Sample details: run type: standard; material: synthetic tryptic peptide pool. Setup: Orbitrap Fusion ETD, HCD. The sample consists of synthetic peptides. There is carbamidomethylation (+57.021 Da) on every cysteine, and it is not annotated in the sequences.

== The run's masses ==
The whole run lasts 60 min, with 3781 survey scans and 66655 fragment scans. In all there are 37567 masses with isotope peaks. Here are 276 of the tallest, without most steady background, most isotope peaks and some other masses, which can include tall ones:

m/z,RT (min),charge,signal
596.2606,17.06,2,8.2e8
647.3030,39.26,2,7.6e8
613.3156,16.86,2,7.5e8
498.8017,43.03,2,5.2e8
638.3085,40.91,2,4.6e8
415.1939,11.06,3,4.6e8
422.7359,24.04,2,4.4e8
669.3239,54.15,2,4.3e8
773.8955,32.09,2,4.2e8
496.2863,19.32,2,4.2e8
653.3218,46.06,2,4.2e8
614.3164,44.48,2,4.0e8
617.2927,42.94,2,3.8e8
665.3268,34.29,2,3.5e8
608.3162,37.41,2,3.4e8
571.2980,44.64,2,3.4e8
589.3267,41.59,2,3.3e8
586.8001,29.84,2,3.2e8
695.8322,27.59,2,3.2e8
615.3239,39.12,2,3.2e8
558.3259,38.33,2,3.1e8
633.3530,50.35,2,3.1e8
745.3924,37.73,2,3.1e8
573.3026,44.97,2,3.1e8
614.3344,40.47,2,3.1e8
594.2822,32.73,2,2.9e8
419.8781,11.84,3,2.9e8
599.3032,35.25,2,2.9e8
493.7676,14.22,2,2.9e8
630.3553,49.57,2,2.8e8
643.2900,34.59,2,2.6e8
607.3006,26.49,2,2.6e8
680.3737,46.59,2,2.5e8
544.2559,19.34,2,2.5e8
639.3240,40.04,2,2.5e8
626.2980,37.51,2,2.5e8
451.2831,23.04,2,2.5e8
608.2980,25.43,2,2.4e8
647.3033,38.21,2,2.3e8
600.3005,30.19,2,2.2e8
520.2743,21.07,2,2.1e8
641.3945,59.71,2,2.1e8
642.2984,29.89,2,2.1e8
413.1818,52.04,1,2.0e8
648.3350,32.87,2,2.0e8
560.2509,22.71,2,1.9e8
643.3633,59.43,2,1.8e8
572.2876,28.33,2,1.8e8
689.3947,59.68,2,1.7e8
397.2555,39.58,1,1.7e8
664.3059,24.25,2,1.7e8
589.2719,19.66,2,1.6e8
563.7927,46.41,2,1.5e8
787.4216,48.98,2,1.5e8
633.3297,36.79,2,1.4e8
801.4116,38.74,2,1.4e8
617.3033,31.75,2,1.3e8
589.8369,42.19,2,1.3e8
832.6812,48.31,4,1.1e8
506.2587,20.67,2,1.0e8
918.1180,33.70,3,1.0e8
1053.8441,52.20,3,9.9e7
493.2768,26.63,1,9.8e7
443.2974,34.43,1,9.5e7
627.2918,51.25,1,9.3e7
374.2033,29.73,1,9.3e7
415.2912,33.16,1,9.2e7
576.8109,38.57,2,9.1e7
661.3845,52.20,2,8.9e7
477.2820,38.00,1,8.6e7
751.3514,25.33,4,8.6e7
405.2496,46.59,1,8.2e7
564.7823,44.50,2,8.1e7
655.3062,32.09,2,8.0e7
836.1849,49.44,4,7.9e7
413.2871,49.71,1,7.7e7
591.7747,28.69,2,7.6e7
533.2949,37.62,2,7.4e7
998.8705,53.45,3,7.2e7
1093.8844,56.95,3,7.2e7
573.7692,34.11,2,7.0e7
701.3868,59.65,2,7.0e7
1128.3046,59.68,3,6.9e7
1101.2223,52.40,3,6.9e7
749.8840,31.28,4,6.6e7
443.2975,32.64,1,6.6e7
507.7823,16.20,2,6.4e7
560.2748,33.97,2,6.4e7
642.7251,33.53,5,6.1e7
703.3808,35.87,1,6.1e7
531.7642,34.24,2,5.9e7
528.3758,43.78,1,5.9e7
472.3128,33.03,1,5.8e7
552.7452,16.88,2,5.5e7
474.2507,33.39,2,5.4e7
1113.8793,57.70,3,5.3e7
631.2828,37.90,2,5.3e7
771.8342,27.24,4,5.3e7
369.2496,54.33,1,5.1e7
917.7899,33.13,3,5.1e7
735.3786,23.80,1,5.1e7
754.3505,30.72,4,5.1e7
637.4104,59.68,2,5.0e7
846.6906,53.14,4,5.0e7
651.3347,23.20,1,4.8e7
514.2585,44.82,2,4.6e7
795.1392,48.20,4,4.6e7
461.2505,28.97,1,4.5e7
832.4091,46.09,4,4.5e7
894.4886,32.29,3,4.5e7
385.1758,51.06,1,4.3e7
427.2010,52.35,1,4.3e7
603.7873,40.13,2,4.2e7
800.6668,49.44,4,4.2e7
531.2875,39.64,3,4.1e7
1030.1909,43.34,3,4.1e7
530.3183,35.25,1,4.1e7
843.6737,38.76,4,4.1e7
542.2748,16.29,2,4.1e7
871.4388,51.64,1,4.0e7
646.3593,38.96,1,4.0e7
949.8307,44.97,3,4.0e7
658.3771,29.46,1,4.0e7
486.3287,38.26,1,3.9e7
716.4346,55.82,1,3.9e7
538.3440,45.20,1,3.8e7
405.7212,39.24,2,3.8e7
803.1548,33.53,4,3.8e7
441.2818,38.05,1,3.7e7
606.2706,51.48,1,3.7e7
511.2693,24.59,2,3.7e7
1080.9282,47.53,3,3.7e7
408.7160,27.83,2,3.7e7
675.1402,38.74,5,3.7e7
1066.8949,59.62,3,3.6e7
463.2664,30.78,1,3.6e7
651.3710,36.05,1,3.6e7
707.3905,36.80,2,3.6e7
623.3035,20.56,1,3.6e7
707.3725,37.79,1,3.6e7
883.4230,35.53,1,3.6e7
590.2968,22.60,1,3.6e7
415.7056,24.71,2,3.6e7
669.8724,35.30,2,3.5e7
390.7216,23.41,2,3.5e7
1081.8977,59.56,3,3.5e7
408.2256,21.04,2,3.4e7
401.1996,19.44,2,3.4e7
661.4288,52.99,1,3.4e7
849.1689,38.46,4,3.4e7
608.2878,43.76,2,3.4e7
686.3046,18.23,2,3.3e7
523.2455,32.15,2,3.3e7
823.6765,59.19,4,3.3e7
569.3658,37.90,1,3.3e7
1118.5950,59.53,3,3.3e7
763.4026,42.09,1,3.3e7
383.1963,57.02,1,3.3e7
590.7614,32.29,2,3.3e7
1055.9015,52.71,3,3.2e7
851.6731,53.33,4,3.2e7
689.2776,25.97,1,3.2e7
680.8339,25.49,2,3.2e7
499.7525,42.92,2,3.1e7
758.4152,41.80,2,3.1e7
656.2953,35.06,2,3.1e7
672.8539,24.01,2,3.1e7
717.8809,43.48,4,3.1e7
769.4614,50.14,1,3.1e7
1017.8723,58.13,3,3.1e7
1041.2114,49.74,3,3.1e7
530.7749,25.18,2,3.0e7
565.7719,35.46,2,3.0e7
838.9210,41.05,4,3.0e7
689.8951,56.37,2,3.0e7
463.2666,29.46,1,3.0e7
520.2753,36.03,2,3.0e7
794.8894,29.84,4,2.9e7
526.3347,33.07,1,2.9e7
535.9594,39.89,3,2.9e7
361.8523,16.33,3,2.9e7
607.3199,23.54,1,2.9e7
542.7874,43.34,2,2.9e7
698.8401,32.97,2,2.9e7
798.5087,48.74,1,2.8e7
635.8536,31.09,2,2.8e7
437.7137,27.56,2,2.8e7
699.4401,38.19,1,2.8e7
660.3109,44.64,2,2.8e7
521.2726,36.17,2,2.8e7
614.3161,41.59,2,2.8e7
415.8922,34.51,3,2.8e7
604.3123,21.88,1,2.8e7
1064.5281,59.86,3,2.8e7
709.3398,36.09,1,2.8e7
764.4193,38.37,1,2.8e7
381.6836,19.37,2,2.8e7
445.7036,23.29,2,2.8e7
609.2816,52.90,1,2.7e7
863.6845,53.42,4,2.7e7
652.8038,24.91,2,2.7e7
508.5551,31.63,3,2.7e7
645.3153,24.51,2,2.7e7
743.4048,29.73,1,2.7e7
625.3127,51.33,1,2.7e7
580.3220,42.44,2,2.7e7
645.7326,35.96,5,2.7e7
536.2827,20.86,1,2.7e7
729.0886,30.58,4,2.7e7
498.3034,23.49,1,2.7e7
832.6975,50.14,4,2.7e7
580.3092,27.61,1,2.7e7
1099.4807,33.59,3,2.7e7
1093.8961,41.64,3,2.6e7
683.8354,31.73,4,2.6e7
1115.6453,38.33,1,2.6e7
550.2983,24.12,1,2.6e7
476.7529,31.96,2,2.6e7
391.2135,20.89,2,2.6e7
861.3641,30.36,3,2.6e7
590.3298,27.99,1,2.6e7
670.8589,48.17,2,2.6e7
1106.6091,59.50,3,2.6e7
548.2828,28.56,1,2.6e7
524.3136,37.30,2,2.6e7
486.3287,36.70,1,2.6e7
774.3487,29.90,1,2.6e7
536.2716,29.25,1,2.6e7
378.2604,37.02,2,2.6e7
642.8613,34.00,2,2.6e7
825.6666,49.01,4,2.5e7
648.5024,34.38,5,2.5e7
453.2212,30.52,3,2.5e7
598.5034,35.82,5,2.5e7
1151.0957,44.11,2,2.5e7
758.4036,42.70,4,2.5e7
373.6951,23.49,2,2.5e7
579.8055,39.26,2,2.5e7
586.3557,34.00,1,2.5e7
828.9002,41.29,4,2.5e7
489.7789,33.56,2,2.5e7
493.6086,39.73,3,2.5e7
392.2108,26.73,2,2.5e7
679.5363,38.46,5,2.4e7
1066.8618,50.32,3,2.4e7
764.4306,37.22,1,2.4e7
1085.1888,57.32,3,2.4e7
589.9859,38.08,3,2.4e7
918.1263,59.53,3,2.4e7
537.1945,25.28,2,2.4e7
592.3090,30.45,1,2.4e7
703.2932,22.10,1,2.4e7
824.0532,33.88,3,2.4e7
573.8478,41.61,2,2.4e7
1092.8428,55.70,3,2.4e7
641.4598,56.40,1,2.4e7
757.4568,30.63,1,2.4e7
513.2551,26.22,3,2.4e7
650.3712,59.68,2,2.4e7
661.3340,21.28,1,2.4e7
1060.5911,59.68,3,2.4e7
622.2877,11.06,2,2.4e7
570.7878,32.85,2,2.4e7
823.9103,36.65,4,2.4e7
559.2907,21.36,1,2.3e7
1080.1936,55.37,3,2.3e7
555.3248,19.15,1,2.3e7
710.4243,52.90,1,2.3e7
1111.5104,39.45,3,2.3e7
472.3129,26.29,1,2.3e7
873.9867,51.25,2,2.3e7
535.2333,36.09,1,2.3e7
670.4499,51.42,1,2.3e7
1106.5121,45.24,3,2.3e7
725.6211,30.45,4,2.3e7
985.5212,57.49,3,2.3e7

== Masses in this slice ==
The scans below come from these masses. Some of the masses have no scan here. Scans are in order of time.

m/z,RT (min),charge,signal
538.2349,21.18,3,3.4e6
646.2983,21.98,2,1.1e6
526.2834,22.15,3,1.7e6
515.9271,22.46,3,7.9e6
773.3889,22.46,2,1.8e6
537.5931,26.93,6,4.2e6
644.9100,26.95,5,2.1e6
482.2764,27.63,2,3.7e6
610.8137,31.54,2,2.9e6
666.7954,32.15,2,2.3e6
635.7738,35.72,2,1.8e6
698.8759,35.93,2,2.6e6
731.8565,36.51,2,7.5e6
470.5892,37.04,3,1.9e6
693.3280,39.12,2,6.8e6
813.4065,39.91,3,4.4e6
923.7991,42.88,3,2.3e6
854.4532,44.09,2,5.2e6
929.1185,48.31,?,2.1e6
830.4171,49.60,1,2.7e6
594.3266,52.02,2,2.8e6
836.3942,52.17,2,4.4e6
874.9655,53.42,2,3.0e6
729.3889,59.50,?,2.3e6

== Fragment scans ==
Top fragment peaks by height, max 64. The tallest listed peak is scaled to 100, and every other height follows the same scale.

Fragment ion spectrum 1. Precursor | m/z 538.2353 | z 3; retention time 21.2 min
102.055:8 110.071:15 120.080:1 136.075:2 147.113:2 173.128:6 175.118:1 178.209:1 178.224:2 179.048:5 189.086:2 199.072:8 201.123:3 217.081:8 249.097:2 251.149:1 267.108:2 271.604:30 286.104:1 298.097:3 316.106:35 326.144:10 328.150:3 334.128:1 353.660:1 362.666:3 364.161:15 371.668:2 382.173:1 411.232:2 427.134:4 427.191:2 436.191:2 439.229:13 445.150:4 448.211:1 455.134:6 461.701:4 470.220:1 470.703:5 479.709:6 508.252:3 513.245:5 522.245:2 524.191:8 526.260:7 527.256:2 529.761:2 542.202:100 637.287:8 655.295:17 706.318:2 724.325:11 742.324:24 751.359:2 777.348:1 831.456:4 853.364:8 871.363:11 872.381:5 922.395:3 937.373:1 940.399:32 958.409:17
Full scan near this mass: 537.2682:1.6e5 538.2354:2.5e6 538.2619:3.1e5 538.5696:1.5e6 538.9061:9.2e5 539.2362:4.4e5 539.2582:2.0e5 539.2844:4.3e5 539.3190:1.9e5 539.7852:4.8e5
Annotated peaks:
mz,ion
102.055,imm. E
110.071,imm. H
173.128,internal-LS-28
179.048,y1
189.086,b2
199.072,internal-SE-18
201.123,internal-LS
217.081,internal-SE
249.097,internal-EH-18
251.149,internal-HL
267.108,internal-EH
271.604,y4(2+)
298.097,y2-18
316.106,y2
326.144,b3
328.150,b6(2+)
362.666,b7-18(2+)
364.161,internal-PEH
371.668,b7(2+)
411.232,a4
427.134,y3-18
427.191,b8-18(2+)
436.191,b8(2+)
439.229,b4
445.150,y3
470.703,b9-18(2+)
479.709,b9(2+)
508.252,b5-18
524.191,y4-18
526.260,b5
527.256,b5+i
542.202,y4
637.287,b6-18
655.295,b6
724.325,b7-18
853.364,b8-18
940.399,b9-18
958.409,b9
Possible identities:
#1 STHLSESESLPEHC (0.99)

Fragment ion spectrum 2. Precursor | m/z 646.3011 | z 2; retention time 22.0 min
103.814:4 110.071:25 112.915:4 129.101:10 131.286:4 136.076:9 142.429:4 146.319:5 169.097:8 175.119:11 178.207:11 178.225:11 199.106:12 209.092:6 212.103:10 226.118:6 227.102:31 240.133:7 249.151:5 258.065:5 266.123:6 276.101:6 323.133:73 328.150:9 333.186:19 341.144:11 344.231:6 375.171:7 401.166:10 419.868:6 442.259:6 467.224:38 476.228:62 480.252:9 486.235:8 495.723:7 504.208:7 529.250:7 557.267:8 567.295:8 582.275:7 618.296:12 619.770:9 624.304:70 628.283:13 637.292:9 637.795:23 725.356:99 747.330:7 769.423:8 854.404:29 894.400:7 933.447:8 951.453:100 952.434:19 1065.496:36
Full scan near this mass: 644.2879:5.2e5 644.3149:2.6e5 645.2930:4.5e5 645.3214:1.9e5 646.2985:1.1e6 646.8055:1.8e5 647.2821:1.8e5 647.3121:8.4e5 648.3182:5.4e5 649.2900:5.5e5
Annotated peaks:
mz,ion
175.119,y1
199.106,a2
209.092,b2-18
212.103,internal-PN
227.102,b2
323.133,b3-18
328.150,internal-PET
333.186,y3
341.144,b3
467.224,y9-18(2+)
476.228,y9(2+)
480.252,y4
567.295,y5
624.304,y6
637.292,precursor-18(2+)
637.795,precursor-17(2+)
725.356,y7
854.404,y8
933.447,y9-18
951.453,y9
1065.496,y10
Possible identities:
#1 EPNPETGSFGTR (0.99)

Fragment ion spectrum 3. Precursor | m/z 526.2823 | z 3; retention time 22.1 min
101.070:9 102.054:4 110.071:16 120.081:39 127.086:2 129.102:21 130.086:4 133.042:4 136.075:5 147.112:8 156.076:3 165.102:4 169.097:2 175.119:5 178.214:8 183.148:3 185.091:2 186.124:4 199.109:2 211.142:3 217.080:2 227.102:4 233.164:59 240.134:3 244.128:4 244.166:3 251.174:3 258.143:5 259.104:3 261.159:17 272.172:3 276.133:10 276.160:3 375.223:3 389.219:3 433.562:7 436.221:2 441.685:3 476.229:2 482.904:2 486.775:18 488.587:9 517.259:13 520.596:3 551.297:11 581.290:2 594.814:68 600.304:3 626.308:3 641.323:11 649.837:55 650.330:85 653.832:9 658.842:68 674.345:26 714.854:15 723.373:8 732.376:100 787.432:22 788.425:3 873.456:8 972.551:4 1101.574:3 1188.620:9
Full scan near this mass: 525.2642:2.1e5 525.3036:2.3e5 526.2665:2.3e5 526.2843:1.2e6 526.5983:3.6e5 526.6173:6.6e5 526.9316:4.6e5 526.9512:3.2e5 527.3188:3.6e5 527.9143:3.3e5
Annotated peaks:
mz,ion
101.070,imm. Q
102.054,imm. E
120.081,imm. F
129.102,y1-18
130.086,y1-17
147.112,y1
186.124,internal-GK
217.080,internal-SE
233.164,a2
258.143,y2-18
261.159,b2
276.133,internal-FQ
375.223,y3
389.219,b3
486.775,y9(2+)
488.587,y13(3+)
551.297,y10(2+)
594.814,y11(2+)
600.304,y5-17
649.837,y12-18(2+)
650.330,y12-17(2+)
658.842,y12(2+)
674.345,y6
723.373,y13-18(2+)
732.376,y13(2+)
787.432,y7
788.425,y7+i
972.551,y9
1101.574,y10
1188.620,y11
Possible identities:
#1 IFQSEGKIGNQVEK (0.99)

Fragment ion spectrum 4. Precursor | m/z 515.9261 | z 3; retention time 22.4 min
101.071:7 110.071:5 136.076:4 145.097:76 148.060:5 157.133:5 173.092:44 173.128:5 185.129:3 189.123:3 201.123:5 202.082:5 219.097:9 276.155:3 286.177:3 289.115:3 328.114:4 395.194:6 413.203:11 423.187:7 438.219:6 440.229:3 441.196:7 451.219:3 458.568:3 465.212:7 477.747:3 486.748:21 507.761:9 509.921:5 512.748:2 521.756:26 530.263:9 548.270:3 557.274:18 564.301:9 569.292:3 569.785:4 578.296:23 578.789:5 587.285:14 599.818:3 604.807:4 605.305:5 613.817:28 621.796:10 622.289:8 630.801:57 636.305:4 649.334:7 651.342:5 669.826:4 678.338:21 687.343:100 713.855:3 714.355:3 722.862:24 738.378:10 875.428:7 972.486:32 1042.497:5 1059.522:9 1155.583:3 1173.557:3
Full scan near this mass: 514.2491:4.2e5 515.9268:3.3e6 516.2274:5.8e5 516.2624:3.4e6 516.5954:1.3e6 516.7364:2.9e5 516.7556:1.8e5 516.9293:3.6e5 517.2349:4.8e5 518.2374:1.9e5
Annotated peaks:
mz,ion
110.071,imm. H
136.076,imm. Y
145.097,a2
148.060,y1
157.133,internal-AL-28
173.092,b2
173.128,internal-LS-28
185.129,internal-AL
201.123,internal-LS
202.082,internal-SN
219.097,y2
286.177,b3
289.115,internal-SNS
438.219,y7(2+)
458.568,y12(3+)
477.747,y8-18(2+)
486.748,y8(2+)
509.921,precursor-18(3+)
521.756,y9-17(2+)
530.263,y9(2+)
587.285,y10(2+)
621.796,y11-18(2+)
622.289,y11-17(2+)
630.801,y11(2+)
651.342,y5
678.338,y12-18(2+)
687.343,y12(2+)
713.855,y13-18(2+)
714.355,y13-17(2+)
722.862,y13(2+)
738.378,y6
875.428,y7
972.486,y8
1042.497,y9-17
1059.522,y9
1173.557,y10
Possible identities:
#1 TALSNSPHSRYLAE (0.99)

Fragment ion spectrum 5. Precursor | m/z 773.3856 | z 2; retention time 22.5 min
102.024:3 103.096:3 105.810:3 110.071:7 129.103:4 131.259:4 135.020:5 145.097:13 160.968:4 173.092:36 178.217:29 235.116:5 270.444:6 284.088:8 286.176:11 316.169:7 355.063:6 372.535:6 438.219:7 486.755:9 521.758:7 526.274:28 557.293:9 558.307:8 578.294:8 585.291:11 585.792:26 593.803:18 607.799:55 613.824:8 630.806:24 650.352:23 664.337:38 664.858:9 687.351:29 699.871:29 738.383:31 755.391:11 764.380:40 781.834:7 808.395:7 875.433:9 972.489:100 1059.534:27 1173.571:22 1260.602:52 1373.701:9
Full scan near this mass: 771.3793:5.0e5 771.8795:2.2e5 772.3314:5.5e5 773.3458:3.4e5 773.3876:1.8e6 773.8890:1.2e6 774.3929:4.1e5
Same neutral mass as scan 4, in a different charge state and at about the same time. Shared peaks include that scan's y7, y7(2+), y8, y8(2+), y9, y10, y11(2+) and y12(2+).
Annotated peaks:
mz,ion
110.071,imm. H
145.097,a2
173.092,b2
235.116,internal-PH
286.176,b3
438.219,y7(2+)
486.755,y8(2+)
521.758,y9-17(2+)
526.274,b10(2+)
578.294,y10-18(2+)
607.799,b11(2+)
630.806,y11(2+)
664.337,b12(2+)
687.351,y12(2+)
699.871,b13(2+)
738.383,y6
764.380,precursor-18(2+)
808.395,b8
875.433,y7
972.489,y8
1059.534,y9
1173.571,y10
1260.602,y11
1373.701,y12
Possible identities:
#1 TALSNSPHSRYLAE (0.99)

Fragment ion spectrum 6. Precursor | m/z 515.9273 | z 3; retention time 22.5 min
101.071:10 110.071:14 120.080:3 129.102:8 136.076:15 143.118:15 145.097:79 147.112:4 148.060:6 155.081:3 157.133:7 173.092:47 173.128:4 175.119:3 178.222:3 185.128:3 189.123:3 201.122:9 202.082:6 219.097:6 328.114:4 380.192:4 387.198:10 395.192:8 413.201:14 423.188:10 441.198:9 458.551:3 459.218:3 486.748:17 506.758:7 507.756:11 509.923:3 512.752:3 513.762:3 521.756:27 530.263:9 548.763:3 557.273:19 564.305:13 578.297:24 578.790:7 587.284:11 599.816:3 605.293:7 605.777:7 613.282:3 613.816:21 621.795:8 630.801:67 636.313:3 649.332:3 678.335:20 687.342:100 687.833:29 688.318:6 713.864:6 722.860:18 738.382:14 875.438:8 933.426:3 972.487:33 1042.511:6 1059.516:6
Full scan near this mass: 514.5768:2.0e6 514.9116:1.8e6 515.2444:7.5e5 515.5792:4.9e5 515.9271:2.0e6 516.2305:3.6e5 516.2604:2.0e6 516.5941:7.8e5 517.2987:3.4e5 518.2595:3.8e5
The same neutral mass as scan 5, in a different charge state and at about the same time. Shared peaks include scan 5's b2, y6, y7, y8, y8(2+), y9, y11(2+) and y12(2+).
Annotated peaks:
mz,ion
110.071,imm. H
136.076,imm. Y
145.097,a2
148.060,y1
155.081,b2-18
157.133,internal-AL-28
173.092,b2
173.128,internal-LS-28
185.128,internal-AL
201.122,internal-LS
202.082,internal-SN
219.097,y2
486.748,y8(2+)
509.923,precursor-18(3+)
530.263,y9(2+)
587.284,y10(2+)
621.795,y11-18(2+)
630.801,y11(2+)
678.335,y12-18(2+)
687.342,y12(2+)
687.833,y12(2+)+i
722.860,y13(2+)
738.382,y6
875.438,y7
972.487,y8
1059.516,y9
Possible identities:
#1 TALSNSPHSRYLAE (0.99)

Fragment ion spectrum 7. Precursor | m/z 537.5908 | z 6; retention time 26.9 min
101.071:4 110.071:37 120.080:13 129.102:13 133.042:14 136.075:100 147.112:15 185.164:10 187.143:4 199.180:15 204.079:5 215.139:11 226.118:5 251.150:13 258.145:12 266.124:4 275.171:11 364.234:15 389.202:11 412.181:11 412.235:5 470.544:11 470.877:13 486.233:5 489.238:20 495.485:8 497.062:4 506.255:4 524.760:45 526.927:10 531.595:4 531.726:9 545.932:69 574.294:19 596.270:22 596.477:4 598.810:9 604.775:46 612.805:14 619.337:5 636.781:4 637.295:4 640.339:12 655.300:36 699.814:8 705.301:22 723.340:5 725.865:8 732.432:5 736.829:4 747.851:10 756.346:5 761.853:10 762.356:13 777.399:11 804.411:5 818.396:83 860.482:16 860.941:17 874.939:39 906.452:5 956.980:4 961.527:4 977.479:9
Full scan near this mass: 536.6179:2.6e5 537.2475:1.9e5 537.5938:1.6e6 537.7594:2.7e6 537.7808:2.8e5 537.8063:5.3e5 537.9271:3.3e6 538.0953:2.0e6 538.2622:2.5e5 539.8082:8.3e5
Annotated peaks:
mz,ion
101.071,imm. Q
110.071,imm. H
129.102,y1-18
133.042,imm. C(cam)
136.075,imm. Y
147.112,y1
199.180,a2
251.150,internal-LH
258.145,y2-17
266.124,internal-HQ
275.171,y2
364.234,b3
389.202,y6(2+)
412.181,internal-PEQG
412.235,y3
489.238,y8(2+)
524.760,y9(2+)
526.927,b14(3+)
545.932,b15(3+)
596.270,y10-17(2+)
604.775,y10(2+)
612.805,b11(2+)
640.339,y5
655.300,y11(2+)
725.865,b13(2+)
736.829,y12(2+)
777.399,y6
818.396,b15(2+)
874.939,b16(2+)
906.452,y7
977.479,y8
Possible identities:
#1 ILHLAEHDGTHPEQGLYTCAAEHDLHQK (0.99)

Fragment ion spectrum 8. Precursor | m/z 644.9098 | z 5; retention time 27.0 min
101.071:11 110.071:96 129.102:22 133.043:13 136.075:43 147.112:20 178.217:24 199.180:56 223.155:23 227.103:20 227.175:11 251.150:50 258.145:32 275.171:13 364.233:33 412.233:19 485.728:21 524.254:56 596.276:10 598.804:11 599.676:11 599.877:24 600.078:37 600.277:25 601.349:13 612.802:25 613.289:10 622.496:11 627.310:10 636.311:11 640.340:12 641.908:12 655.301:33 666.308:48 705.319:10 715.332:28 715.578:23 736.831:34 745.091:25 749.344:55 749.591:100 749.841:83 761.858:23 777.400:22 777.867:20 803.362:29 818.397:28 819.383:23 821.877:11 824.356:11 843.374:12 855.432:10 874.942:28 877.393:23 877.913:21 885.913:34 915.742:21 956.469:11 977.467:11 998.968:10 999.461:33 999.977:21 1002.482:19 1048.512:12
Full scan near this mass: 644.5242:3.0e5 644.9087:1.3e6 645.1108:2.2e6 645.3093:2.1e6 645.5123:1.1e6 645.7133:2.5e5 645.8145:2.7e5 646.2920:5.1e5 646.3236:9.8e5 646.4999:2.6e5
The same neutral mass as scan 7, in a different charge state and at about the same time. Recurring here: that scan's b16(2+), y1, y2, y3, y5, y6, y11(2+) and y12(2+).
Annotated peaks:
mz,ion
101.071,imm. Q
110.071,imm. H
129.102,y1-18
133.043,imm. C(cam)
136.075,imm. Y
147.112,y1
199.180,a2
223.155,internal-LH-28
227.103,internal-PE
227.175,b2
251.150,internal-LH
258.145,y2-17
275.171,y2
364.233,b3
412.233,y3
599.676,y26(5+)
599.877,y26(5+)+i
600.078,y26(5+)+2i
600.277,y26(5+)+3i
612.802,b11(2+)
640.340,y5
655.301,y11(2+)
666.308,y17(3+)
736.831,y12(2+)
777.400,y6
818.397,b15(2+)
821.877,y14(2+)
874.942,b16(2+)
877.393,y15-17(2+)
885.913,y15(2+)
956.469,b17(2+)
998.968,y17(2+)
1048.512,y9
Possible identities:
#1 ILHLAEHDGTHPEQGLYTCAAEHDLHQK (0.99)

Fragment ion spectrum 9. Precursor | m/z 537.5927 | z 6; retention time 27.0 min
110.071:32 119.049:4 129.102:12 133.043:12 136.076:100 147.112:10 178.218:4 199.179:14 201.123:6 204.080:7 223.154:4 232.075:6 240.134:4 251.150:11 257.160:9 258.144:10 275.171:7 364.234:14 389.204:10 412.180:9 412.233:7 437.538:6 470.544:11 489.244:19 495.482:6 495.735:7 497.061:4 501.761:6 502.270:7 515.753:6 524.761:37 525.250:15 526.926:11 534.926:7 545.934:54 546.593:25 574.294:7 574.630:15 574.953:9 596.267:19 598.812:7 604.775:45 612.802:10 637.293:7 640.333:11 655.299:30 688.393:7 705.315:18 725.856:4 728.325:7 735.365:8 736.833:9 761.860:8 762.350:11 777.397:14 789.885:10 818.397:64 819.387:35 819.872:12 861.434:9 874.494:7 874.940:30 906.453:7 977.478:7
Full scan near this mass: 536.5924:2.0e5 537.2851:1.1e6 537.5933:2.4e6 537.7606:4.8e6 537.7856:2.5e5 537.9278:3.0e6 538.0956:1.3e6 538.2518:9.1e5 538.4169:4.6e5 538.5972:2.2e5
The same neutral mass as scan 8, at another charge and at about the same time. The peaks in common include that scan's b15(2+), b16(2+), y1, y2, y3, y6, y11(2+) and y12(2+).
Annotated peaks:
mz,ion
110.071,imm. H
129.102,y1-18
133.043,imm. C(cam)
136.076,imm. Y
147.112,y1
199.179,a2
204.080,internal-CA-28
223.154,internal-LH-28
232.075,internal-CA
251.150,internal-LH
257.160,y2-18
258.144,y2-17
275.171,y2
364.234,b3
389.204,y6(2+)
412.180,internal-PEQG
412.233,y3
489.244,y8(2+)
515.753,y9-18(2+)
524.761,y9(2+)
526.926,b14(3+)
545.934,b15(3+)
596.267,y10-17(2+)
604.775,y10(2+)
655.299,y11(2+)
725.856,b13(2+)
728.325,y12-17(2+)
736.833,y12(2+)
777.397,y6
789.885,b14(2+)
818.397,b15(2+)
874.940,b16(2+)
977.478,y8
Possible identities:
#1 ILHLAEHDGTHPEQGLYTCAAEHDLHQK (0.99)

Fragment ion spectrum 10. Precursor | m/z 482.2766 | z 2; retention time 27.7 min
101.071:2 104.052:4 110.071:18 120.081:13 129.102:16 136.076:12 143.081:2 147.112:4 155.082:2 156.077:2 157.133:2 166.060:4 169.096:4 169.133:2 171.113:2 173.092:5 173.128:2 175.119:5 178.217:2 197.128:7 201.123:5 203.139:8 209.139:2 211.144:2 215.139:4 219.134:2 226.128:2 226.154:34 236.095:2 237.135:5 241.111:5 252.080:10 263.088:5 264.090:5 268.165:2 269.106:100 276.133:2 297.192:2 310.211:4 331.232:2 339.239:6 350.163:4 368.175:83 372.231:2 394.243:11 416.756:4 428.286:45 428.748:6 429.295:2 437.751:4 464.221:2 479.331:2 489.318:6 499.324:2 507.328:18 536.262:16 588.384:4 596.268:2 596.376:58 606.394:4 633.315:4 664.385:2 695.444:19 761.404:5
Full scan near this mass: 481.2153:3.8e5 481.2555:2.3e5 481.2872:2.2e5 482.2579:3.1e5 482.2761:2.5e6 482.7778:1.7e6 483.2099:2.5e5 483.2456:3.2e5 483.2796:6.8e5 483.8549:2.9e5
Annotated peaks:
mz,ion
104.052,imm. M
110.071,imm. H
169.096,internal-PA
169.133,internal-VP-28
197.128,internal-VP
203.139,y2
209.139,internal-HV-28
226.154,internal-PK
237.135,internal-HV
241.111,a2
268.165,internal-VPA
269.106,b2
297.192,internal-APK
331.232,y3
339.239,internal-PKL
350.163,b3-18
368.175,b3
394.243,internal-PAPK
416.756,y8(2+)
428.286,y4
428.748,b8-18(2+)
429.295,y4+i
437.751,b8(2+)
499.324,y5
507.328,internal-PAPKL
536.262,b5
596.376,y6
633.315,b6
695.444,y7
761.404,b7
Possible identities:
#1 MHVPAPKLA (0.99)

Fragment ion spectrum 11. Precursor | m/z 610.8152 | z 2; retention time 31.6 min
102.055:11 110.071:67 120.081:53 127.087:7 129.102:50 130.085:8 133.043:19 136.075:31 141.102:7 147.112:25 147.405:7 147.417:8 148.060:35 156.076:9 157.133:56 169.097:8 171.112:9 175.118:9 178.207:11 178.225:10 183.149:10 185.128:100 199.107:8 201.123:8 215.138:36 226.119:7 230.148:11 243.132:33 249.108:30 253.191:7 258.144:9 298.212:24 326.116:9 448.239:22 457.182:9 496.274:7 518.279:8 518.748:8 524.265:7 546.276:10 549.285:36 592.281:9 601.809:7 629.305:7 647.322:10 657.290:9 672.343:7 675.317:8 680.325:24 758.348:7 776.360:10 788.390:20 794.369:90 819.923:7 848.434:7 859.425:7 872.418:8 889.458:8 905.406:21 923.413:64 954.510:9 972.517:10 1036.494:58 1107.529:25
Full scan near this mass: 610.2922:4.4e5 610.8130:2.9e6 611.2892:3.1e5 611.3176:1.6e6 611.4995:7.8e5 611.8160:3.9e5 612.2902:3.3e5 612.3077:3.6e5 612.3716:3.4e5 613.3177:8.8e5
Annotated peaks:
mz,ion
102.055,imm. E
148.060,y1
157.133,a2
185.128,b2
215.138,internal-LE-28
230.148,internal-TK
243.132,internal-LE
249.108,y2
298.212,b3
448.239,y4
518.748,y9(2+)
524.265,b5-17
549.285,y5
601.809,precursor-18(2+)
672.343,b6
680.325,y6
776.360,y7-18
794.369,y7
905.406,y8-18
923.413,y8
954.510,b9-18
972.517,b9
1036.494,y9
1107.529,y10
Possible identities:
#1 LALENMTKATE (0.99)

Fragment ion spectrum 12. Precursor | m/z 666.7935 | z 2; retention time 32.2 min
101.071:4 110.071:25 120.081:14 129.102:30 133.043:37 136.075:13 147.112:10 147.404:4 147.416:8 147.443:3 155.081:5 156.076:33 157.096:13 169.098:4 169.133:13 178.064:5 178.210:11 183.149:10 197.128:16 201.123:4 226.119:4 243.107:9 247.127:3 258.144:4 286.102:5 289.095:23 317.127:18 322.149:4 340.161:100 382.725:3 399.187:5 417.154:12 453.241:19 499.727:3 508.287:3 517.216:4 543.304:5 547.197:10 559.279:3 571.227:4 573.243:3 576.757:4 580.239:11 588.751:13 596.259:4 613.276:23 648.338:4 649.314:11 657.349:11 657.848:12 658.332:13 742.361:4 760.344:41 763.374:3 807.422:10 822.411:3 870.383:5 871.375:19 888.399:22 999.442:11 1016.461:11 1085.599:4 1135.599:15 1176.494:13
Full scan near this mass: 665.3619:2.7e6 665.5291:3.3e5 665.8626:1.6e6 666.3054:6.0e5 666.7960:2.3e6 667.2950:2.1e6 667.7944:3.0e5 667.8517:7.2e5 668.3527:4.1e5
Annotated peaks:
mz,ion
101.071,imm. Q
110.071,imm. H
120.081,imm. F
129.102,a2
133.043,imm. C(cam)
156.076,y1
157.096,b2
243.107,y2
289.095,internal-CQ
317.127,b3
322.149,y3-18
340.161,y3
417.154,internal-CQQ
453.241,y4
499.727,y8-18(2+)
573.243,b5
580.239,y9-17(2+)
588.751,y9(2+)
613.276,y5
760.344,y6
870.383,y7-18
871.375,y7-17
888.399,y7
999.442,y8-17
1016.461,y8
1176.494,y9
Possible identities:
#1 GVCQQFCLPSH (0.99)

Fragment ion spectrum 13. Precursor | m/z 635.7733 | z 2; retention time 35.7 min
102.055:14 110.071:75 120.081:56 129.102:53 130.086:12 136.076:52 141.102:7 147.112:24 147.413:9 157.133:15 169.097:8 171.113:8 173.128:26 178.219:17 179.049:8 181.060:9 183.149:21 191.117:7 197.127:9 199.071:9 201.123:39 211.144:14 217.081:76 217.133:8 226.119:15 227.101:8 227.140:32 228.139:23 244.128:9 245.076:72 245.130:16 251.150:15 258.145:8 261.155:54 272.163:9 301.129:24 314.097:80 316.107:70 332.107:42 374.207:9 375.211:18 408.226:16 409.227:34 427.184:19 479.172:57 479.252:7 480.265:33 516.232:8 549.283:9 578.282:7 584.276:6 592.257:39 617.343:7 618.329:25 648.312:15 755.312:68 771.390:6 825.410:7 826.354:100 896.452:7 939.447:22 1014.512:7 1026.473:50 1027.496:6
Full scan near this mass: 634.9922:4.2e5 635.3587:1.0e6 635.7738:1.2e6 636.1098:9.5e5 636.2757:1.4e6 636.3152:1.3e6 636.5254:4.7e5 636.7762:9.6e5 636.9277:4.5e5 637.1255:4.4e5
Annotated peaks:
mz,ion
102.055,imm. E
110.071,imm. H
136.076,imm. Y
173.128,internal-SL-28
179.049,y1
201.123,internal-SL
217.081,a2
245.076,b2
272.163,internal-SLA
301.129,internal-YH
314.097,b3-18
316.107,y2
332.107,b3
427.184,b4-18
479.172,y3
516.232,b5
592.257,y4
755.312,y5
826.354,y6
939.447,y7
1026.473,y8
Possible identities:
#1 DESLAYIYHC (0.99)

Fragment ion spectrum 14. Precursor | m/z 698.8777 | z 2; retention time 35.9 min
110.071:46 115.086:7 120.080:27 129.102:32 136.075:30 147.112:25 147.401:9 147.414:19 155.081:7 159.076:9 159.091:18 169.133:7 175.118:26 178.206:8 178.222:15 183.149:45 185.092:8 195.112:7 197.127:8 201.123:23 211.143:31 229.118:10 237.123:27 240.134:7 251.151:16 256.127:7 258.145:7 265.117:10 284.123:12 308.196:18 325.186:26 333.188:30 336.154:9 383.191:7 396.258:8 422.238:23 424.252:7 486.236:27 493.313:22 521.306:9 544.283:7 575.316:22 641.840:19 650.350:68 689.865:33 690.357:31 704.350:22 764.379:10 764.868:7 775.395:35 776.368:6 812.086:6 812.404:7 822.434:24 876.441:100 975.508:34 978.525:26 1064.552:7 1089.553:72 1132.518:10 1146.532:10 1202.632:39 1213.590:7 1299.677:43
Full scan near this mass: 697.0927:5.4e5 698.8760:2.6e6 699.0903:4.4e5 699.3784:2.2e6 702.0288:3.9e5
Annotated peaks:
mz,ion
159.076,internal-GT
175.118,y1
183.149,internal-PL-28
195.112,b2
201.123,internal-VT
211.143,internal-PL
308.196,b3
325.186,internal-PLN
333.188,y3
422.238,b4
424.252,internal-PLNV
493.313,a5
521.306,b5
575.316,y5
641.840,y12-17(2+)
650.350,y12(2+)
689.865,precursor-18(2+)
690.357,precursor-17(2+)
704.350,y6
775.395,y7
822.434,b8
876.441,y8
975.508,y9
1064.552,b10
1089.553,y10
1202.632,y11
1299.677,y12
Possible identities:
#1 PPLNVTAEIEGTR (0.99)

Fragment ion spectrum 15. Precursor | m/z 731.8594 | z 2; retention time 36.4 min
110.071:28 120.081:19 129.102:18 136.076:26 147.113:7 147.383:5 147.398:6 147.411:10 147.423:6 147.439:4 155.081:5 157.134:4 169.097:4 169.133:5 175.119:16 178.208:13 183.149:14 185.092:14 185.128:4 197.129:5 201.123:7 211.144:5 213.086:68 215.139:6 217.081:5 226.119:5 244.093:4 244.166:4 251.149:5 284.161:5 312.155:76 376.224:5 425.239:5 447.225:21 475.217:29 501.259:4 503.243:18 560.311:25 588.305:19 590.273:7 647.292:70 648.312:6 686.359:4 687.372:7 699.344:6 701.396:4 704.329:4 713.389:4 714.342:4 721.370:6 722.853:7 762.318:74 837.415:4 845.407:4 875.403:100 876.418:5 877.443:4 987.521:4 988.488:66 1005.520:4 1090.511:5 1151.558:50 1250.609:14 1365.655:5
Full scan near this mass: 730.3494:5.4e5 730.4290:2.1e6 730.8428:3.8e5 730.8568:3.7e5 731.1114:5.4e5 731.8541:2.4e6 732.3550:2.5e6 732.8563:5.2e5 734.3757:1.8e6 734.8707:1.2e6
Annotated peaks:
mz,ion
136.076,imm. Y
175.119,y1
185.092,a2
213.086,b2
284.161,a3
312.155,b3
376.224,internal-VYL
447.225,a4
475.217,b4
503.243,y4
560.311,a5
588.305,b5
590.273,y5
647.292,y6
701.396,b6
722.853,precursor-18(2+)
762.318,y7
875.403,y8
876.418,y8+i
988.488,y9
1151.558,y10
1250.609,y11
1365.655,y12
Possible identities:
#1 PDVYLLDGSPCAR (0.90)

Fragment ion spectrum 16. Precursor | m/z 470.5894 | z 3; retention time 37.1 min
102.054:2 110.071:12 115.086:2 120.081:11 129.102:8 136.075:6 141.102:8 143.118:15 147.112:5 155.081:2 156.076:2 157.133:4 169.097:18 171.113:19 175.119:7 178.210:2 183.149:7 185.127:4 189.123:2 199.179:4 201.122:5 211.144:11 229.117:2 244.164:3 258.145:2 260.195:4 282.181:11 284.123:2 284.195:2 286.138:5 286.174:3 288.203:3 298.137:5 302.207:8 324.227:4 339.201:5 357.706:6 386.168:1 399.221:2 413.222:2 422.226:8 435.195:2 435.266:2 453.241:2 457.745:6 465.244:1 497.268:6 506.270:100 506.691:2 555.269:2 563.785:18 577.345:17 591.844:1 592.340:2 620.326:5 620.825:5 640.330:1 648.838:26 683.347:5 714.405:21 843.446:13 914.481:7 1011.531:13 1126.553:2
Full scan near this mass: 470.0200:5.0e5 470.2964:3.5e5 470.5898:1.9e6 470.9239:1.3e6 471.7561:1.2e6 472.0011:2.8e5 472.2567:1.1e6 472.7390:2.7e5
Annotated peaks:
mz,ion
102.054,imm. E
110.071,imm. H
120.081,imm. F
141.102,internal-PA-28
143.118,a2
169.097,internal-PA
171.113,b2
175.119,y1
201.122,internal-LD-28
229.117,internal-LD
284.123,internal-DPA
284.195,b3
286.138,internal-GLD
288.203,y2
298.137,internal-PAE
357.706,y6(2+)
399.221,b4
413.222,y7-18(2+)
422.226,y7(2+)
435.195,internal-PAEH
435.266,y3
457.745,y8(2+)
497.268,y9-18(2+)
506.270,y9(2+)
555.269,y10-17(2+)
563.785,y10(2+)
577.345,y5
620.326,y11(2+)
620.825,y11(2+)+i
640.330,y12-17(2+)
648.838,y12(2+)
714.405,y6
843.446,y7
914.481,y8
1011.531,y9
1126.553,y10
Possible identities:
#1 LGLDPAEHAAFLR (0.99)

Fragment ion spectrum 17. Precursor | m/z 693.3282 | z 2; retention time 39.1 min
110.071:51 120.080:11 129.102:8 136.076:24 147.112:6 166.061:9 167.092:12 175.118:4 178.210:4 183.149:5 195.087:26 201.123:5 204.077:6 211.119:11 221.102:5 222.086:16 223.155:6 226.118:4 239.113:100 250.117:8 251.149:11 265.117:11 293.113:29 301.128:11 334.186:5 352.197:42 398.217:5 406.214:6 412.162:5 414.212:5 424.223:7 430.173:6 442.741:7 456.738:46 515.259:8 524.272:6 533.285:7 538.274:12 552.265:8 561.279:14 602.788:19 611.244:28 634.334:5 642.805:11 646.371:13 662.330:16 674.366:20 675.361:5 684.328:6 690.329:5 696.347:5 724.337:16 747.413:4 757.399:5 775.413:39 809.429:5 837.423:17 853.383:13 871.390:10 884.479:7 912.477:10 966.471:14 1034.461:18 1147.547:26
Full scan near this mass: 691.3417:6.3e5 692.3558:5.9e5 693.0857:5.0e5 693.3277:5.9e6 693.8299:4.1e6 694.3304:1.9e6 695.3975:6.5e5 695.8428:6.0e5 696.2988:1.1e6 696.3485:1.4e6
Annotated peaks:
mz,ion
110.071,imm. H
120.080,imm. F
136.076,imm. Y
211.119,a2
221.102,b2-18
223.155,internal-HL-28
239.113,b2
251.149,internal-HL
293.113,y2-18
301.128,internal-HY
334.186,b3-18
352.197,b3
398.217,internal-FLH
412.162,internal-HYE-18
414.212,internal-HLY
424.223,internal-LYF
430.173,internal-HYE
456.738,b7(2+)
515.259,b4
538.274,b8(2+)
561.279,internal-HLYF
602.788,b9(2+)
611.244,y4
634.334,a5
642.805,y9(2+)
662.330,b5
684.328,precursor-18(2+)
724.337,y5
747.413,a6
757.399,b6-18
775.413,b6
853.383,y6-18
871.390,y6
884.479,a7
912.477,b7
1034.461,y7
1147.547,y8
Possible identities:
#1 THLYFLHYEY (0.99)

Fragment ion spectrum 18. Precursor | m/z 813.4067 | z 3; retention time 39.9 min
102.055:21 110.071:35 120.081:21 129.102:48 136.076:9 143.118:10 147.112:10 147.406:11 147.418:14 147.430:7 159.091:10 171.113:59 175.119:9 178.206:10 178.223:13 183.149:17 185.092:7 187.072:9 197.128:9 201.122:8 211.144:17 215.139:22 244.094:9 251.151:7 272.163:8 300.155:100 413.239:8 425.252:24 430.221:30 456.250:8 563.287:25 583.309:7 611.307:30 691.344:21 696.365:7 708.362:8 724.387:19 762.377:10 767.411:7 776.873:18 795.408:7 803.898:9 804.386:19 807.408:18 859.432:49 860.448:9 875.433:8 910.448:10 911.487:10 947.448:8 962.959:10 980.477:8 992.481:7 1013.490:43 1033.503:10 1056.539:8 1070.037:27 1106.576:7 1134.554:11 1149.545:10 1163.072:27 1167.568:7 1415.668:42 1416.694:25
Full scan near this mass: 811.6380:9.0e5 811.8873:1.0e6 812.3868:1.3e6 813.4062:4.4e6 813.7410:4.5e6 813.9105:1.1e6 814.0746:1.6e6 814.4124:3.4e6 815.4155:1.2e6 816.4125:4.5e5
Annotated peaks:
mz,ion
102.055,imm. E
110.071,imm. H
143.118,a2
159.091,imm. W
171.113,b2
185.092,internal-SP
187.072,internal-GE
197.128,internal-PV
215.139,internal-LT
251.151,internal-LH
272.163,a3
300.155,b3
413.239,b4
425.252,internal-PAGAK
430.221,y8(2+)
563.287,y4
691.344,y6
762.377,y7
776.873,y15(2+)
807.408,precursor-18(3+)
859.432,y8
860.448,y8+i
962.959,y18(2+)
1013.490,y19(2+)
1033.503,y10
1070.037,y20(2+)
1134.554,y21(2+)
1163.072,y22(2+)
1415.668,y14
1416.694,y14+i
Possible identities:
#1 LGELTMQLHPVADSSPAGAKWTE (0.99)

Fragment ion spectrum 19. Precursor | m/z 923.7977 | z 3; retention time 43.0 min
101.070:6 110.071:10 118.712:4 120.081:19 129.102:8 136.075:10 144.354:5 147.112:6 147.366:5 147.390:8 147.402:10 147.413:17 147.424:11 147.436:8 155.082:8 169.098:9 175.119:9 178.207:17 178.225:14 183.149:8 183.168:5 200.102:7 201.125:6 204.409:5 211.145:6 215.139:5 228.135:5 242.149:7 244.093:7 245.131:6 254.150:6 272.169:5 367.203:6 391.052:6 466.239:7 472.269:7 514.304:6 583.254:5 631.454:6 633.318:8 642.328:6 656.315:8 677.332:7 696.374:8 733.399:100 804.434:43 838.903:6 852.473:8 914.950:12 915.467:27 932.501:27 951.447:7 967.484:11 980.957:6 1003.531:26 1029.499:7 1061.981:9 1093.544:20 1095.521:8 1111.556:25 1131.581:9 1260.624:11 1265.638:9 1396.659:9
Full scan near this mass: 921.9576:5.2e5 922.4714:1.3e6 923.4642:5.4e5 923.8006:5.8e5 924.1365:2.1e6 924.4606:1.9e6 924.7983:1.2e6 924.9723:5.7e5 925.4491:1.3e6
Annotated peaks:
mz,ion
101.070,imm. Q
110.071,imm. H
120.081,imm. F
136.075,imm. Y
155.082,internal-PG
169.098,internal-AP
175.119,y1
200.102,internal-QA
242.149,internal-LQ
245.131,internal-ML
367.203,y6(2+)
466.239,y3
633.318,b13(2+)
656.315,internal-PGMLEQ
696.374,b6
733.399,y6
804.434,y7
852.473,b8
915.467,y8-17
932.501,y8
967.484,b9
1003.531,y9
1093.544,b11-18
1111.556,b11
1131.581,y10
1260.624,y11
1265.638,b13
1396.659,b14
Possible identities:
#1 GFLQLHGVDGSPGMLEQAQAPGLYQR (0.99)

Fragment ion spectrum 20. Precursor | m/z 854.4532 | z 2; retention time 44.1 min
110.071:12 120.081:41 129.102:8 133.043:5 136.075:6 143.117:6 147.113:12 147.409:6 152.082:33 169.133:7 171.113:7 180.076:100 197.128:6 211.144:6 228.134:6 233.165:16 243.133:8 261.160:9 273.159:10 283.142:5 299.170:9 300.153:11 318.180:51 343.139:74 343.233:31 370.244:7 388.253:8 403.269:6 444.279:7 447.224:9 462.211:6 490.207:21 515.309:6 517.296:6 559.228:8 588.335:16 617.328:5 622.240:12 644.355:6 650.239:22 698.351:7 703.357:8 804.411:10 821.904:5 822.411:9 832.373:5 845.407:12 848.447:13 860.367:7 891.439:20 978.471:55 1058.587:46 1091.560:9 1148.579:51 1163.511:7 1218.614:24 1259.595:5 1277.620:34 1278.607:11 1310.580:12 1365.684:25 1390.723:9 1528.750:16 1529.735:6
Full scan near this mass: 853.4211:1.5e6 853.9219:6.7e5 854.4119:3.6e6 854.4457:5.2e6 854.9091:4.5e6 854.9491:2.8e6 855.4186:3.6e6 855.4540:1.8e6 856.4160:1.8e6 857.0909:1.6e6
Annotated peaks:
mz,ion
120.081,imm. F
129.102,y1-18
143.117,a2
147.113,y1
171.113,b2
300.153,internal-IEG
318.180,b3
370.244,y3-18
388.253,y3
447.224,internal-FIEG
517.296,y4
588.335,y5
617.328,b6
703.357,y6
804.411,y7
891.439,y8
978.471,y9
1091.560,y10
1148.579,y11
1277.620,y12
1278.607,y12+i
Possible identities:
#1 GLFIEGLSSTDAEQLK (0.90)

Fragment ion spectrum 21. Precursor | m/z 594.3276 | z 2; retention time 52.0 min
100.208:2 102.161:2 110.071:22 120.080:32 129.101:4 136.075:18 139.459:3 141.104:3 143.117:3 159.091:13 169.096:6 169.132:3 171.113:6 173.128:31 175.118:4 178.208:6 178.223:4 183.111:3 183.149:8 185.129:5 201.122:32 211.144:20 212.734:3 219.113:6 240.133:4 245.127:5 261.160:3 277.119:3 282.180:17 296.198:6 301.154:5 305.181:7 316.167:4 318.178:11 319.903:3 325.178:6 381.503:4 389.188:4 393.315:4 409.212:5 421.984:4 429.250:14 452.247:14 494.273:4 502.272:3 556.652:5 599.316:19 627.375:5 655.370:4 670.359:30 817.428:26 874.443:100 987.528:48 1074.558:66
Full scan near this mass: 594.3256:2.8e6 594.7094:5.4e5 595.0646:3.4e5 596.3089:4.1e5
Annotated peaks:
mz,ion
120.080,imm. F
129.101,y1-18
143.117,internal-LG-28
171.113,internal-LG
173.128,a2
183.111,b2-18
201.122,b2
219.113,internal-FA
296.198,b3-18
305.181,y3
318.178,internal-LGF
409.212,y7(2+)
452.247,y4
494.273,y9(2+)
599.316,y5
670.359,y6
817.428,y7
874.443,y8
987.528,y9
1074.558,y10
Possible identities:
#1 ISLGFAFFGTK (0.99)

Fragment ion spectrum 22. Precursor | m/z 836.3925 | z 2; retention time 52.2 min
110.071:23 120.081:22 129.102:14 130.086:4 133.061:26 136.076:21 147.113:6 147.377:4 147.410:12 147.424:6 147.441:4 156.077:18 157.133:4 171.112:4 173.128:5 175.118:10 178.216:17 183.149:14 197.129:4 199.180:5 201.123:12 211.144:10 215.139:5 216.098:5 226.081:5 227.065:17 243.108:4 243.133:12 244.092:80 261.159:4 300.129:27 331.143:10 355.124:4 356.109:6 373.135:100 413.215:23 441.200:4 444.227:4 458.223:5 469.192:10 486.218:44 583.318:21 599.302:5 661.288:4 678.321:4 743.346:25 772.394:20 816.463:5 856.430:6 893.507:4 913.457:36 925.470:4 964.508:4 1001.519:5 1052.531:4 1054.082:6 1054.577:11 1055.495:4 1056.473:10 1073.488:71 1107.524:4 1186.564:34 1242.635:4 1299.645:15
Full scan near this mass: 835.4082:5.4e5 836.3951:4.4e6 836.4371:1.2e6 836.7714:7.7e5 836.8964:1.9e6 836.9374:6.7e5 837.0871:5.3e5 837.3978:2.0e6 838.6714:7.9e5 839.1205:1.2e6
Annotated peaks:
mz,ion
110.071,imm. H
156.077,y1
171.112,internal-GL
215.139,internal-EL-28
216.098,a2
226.081,b2-18
227.065,b2-17
243.108,y2
243.133,internal-EL
244.092,b2
300.129,y3
331.143,internal-ICG
355.124,b3-18
356.109,b3-17
373.135,b3
413.215,y4
444.227,internal-LICG
458.223,a4
469.192,b4-17
486.218,b4
583.318,y6
599.302,b5
743.346,y7
856.430,y8
913.457,y9
1073.488,y10
1186.564,y11
1299.645,y12
Possible identities:
#1 DQELICGLCGLLGSH (0.99)

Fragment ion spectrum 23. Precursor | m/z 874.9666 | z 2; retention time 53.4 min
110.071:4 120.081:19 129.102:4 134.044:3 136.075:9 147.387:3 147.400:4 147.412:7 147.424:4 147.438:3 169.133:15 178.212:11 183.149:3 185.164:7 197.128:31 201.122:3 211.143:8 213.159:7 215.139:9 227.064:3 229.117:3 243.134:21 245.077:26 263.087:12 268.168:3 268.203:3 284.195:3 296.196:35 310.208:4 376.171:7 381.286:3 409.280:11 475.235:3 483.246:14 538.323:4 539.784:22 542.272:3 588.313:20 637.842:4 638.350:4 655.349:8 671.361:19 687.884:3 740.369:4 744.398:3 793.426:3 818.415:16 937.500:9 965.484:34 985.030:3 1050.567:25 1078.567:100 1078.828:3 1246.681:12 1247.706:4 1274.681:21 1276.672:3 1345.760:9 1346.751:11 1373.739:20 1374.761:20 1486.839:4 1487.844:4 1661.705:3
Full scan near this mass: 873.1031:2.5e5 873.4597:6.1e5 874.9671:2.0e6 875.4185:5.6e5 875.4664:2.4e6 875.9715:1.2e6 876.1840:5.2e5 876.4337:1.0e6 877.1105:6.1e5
Annotated peaks:
mz,ion
120.081,imm. F
134.044,y1
136.075,imm. Y
169.133,internal-PV-28
183.149,internal-LP-28
185.164,internal-VI-28
197.128,internal-PV
211.143,internal-LP
213.159,internal-VI
215.139,internal-EL-28
243.134,internal-EL
245.077,y2-18
263.087,y2
296.196,internal-PVV
310.208,internal-LPV
376.171,y3
409.280,internal-LPVV
475.235,y4
483.246,b7(2+)
538.323,internal-PVVIE
539.784,b8(2+)
542.272,b4
588.313,b9(2+)
637.842,b10(2+)
638.350,b10(2+)+i
655.349,b5
671.361,y6
818.415,b6
937.500,a7
965.484,b7
1050.567,a8
1078.567,b8
1246.681,a10
1274.681,b10
1345.760,a11
1346.751,a11+i
1373.739,b11
1374.761,b11+i
1486.839,b12
1487.844,b12+i
Possible identities:
#1 RQQELYFLPVVIED (0.99)

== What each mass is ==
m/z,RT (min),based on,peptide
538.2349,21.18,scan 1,STHLSESESLPEHC
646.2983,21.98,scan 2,EPNPETGSFGTR
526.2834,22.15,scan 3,IFQSEGKIGNQVEK
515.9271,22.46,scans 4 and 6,TALSNSPHSRYLAE
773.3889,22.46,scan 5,TALSNSPHSRYLAE
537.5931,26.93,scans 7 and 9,ILHLAEHDGTHPEQGLYTCAAEHDLHQK
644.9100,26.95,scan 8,ILHLAEHDGTHPEQGLYTCAAEHDLHQK
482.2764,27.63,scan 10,MHVPAPKLA
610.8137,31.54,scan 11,LALENMTKATE
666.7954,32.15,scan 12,GVCQQFCLPSH
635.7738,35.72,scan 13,DESLAYIYHC
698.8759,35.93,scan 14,PPLNVTAEIEGTR
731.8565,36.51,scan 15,PDVYLLDGSPCAR
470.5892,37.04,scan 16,LGLDPAEHAAFLR
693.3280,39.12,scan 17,THLYFLHYEY
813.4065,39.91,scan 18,LGELTMQLHPVADSSPAGAKWTE
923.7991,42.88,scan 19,GFLQLHGVDGSPGMLEQAQAPGLYQR
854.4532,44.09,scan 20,GLFIEGLSSTDAEQLK
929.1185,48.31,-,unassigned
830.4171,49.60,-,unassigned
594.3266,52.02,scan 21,ISLGFAFFGTK
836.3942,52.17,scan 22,DQELICGLCGLLGSH
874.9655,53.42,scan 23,RQQELYFLPVVIED
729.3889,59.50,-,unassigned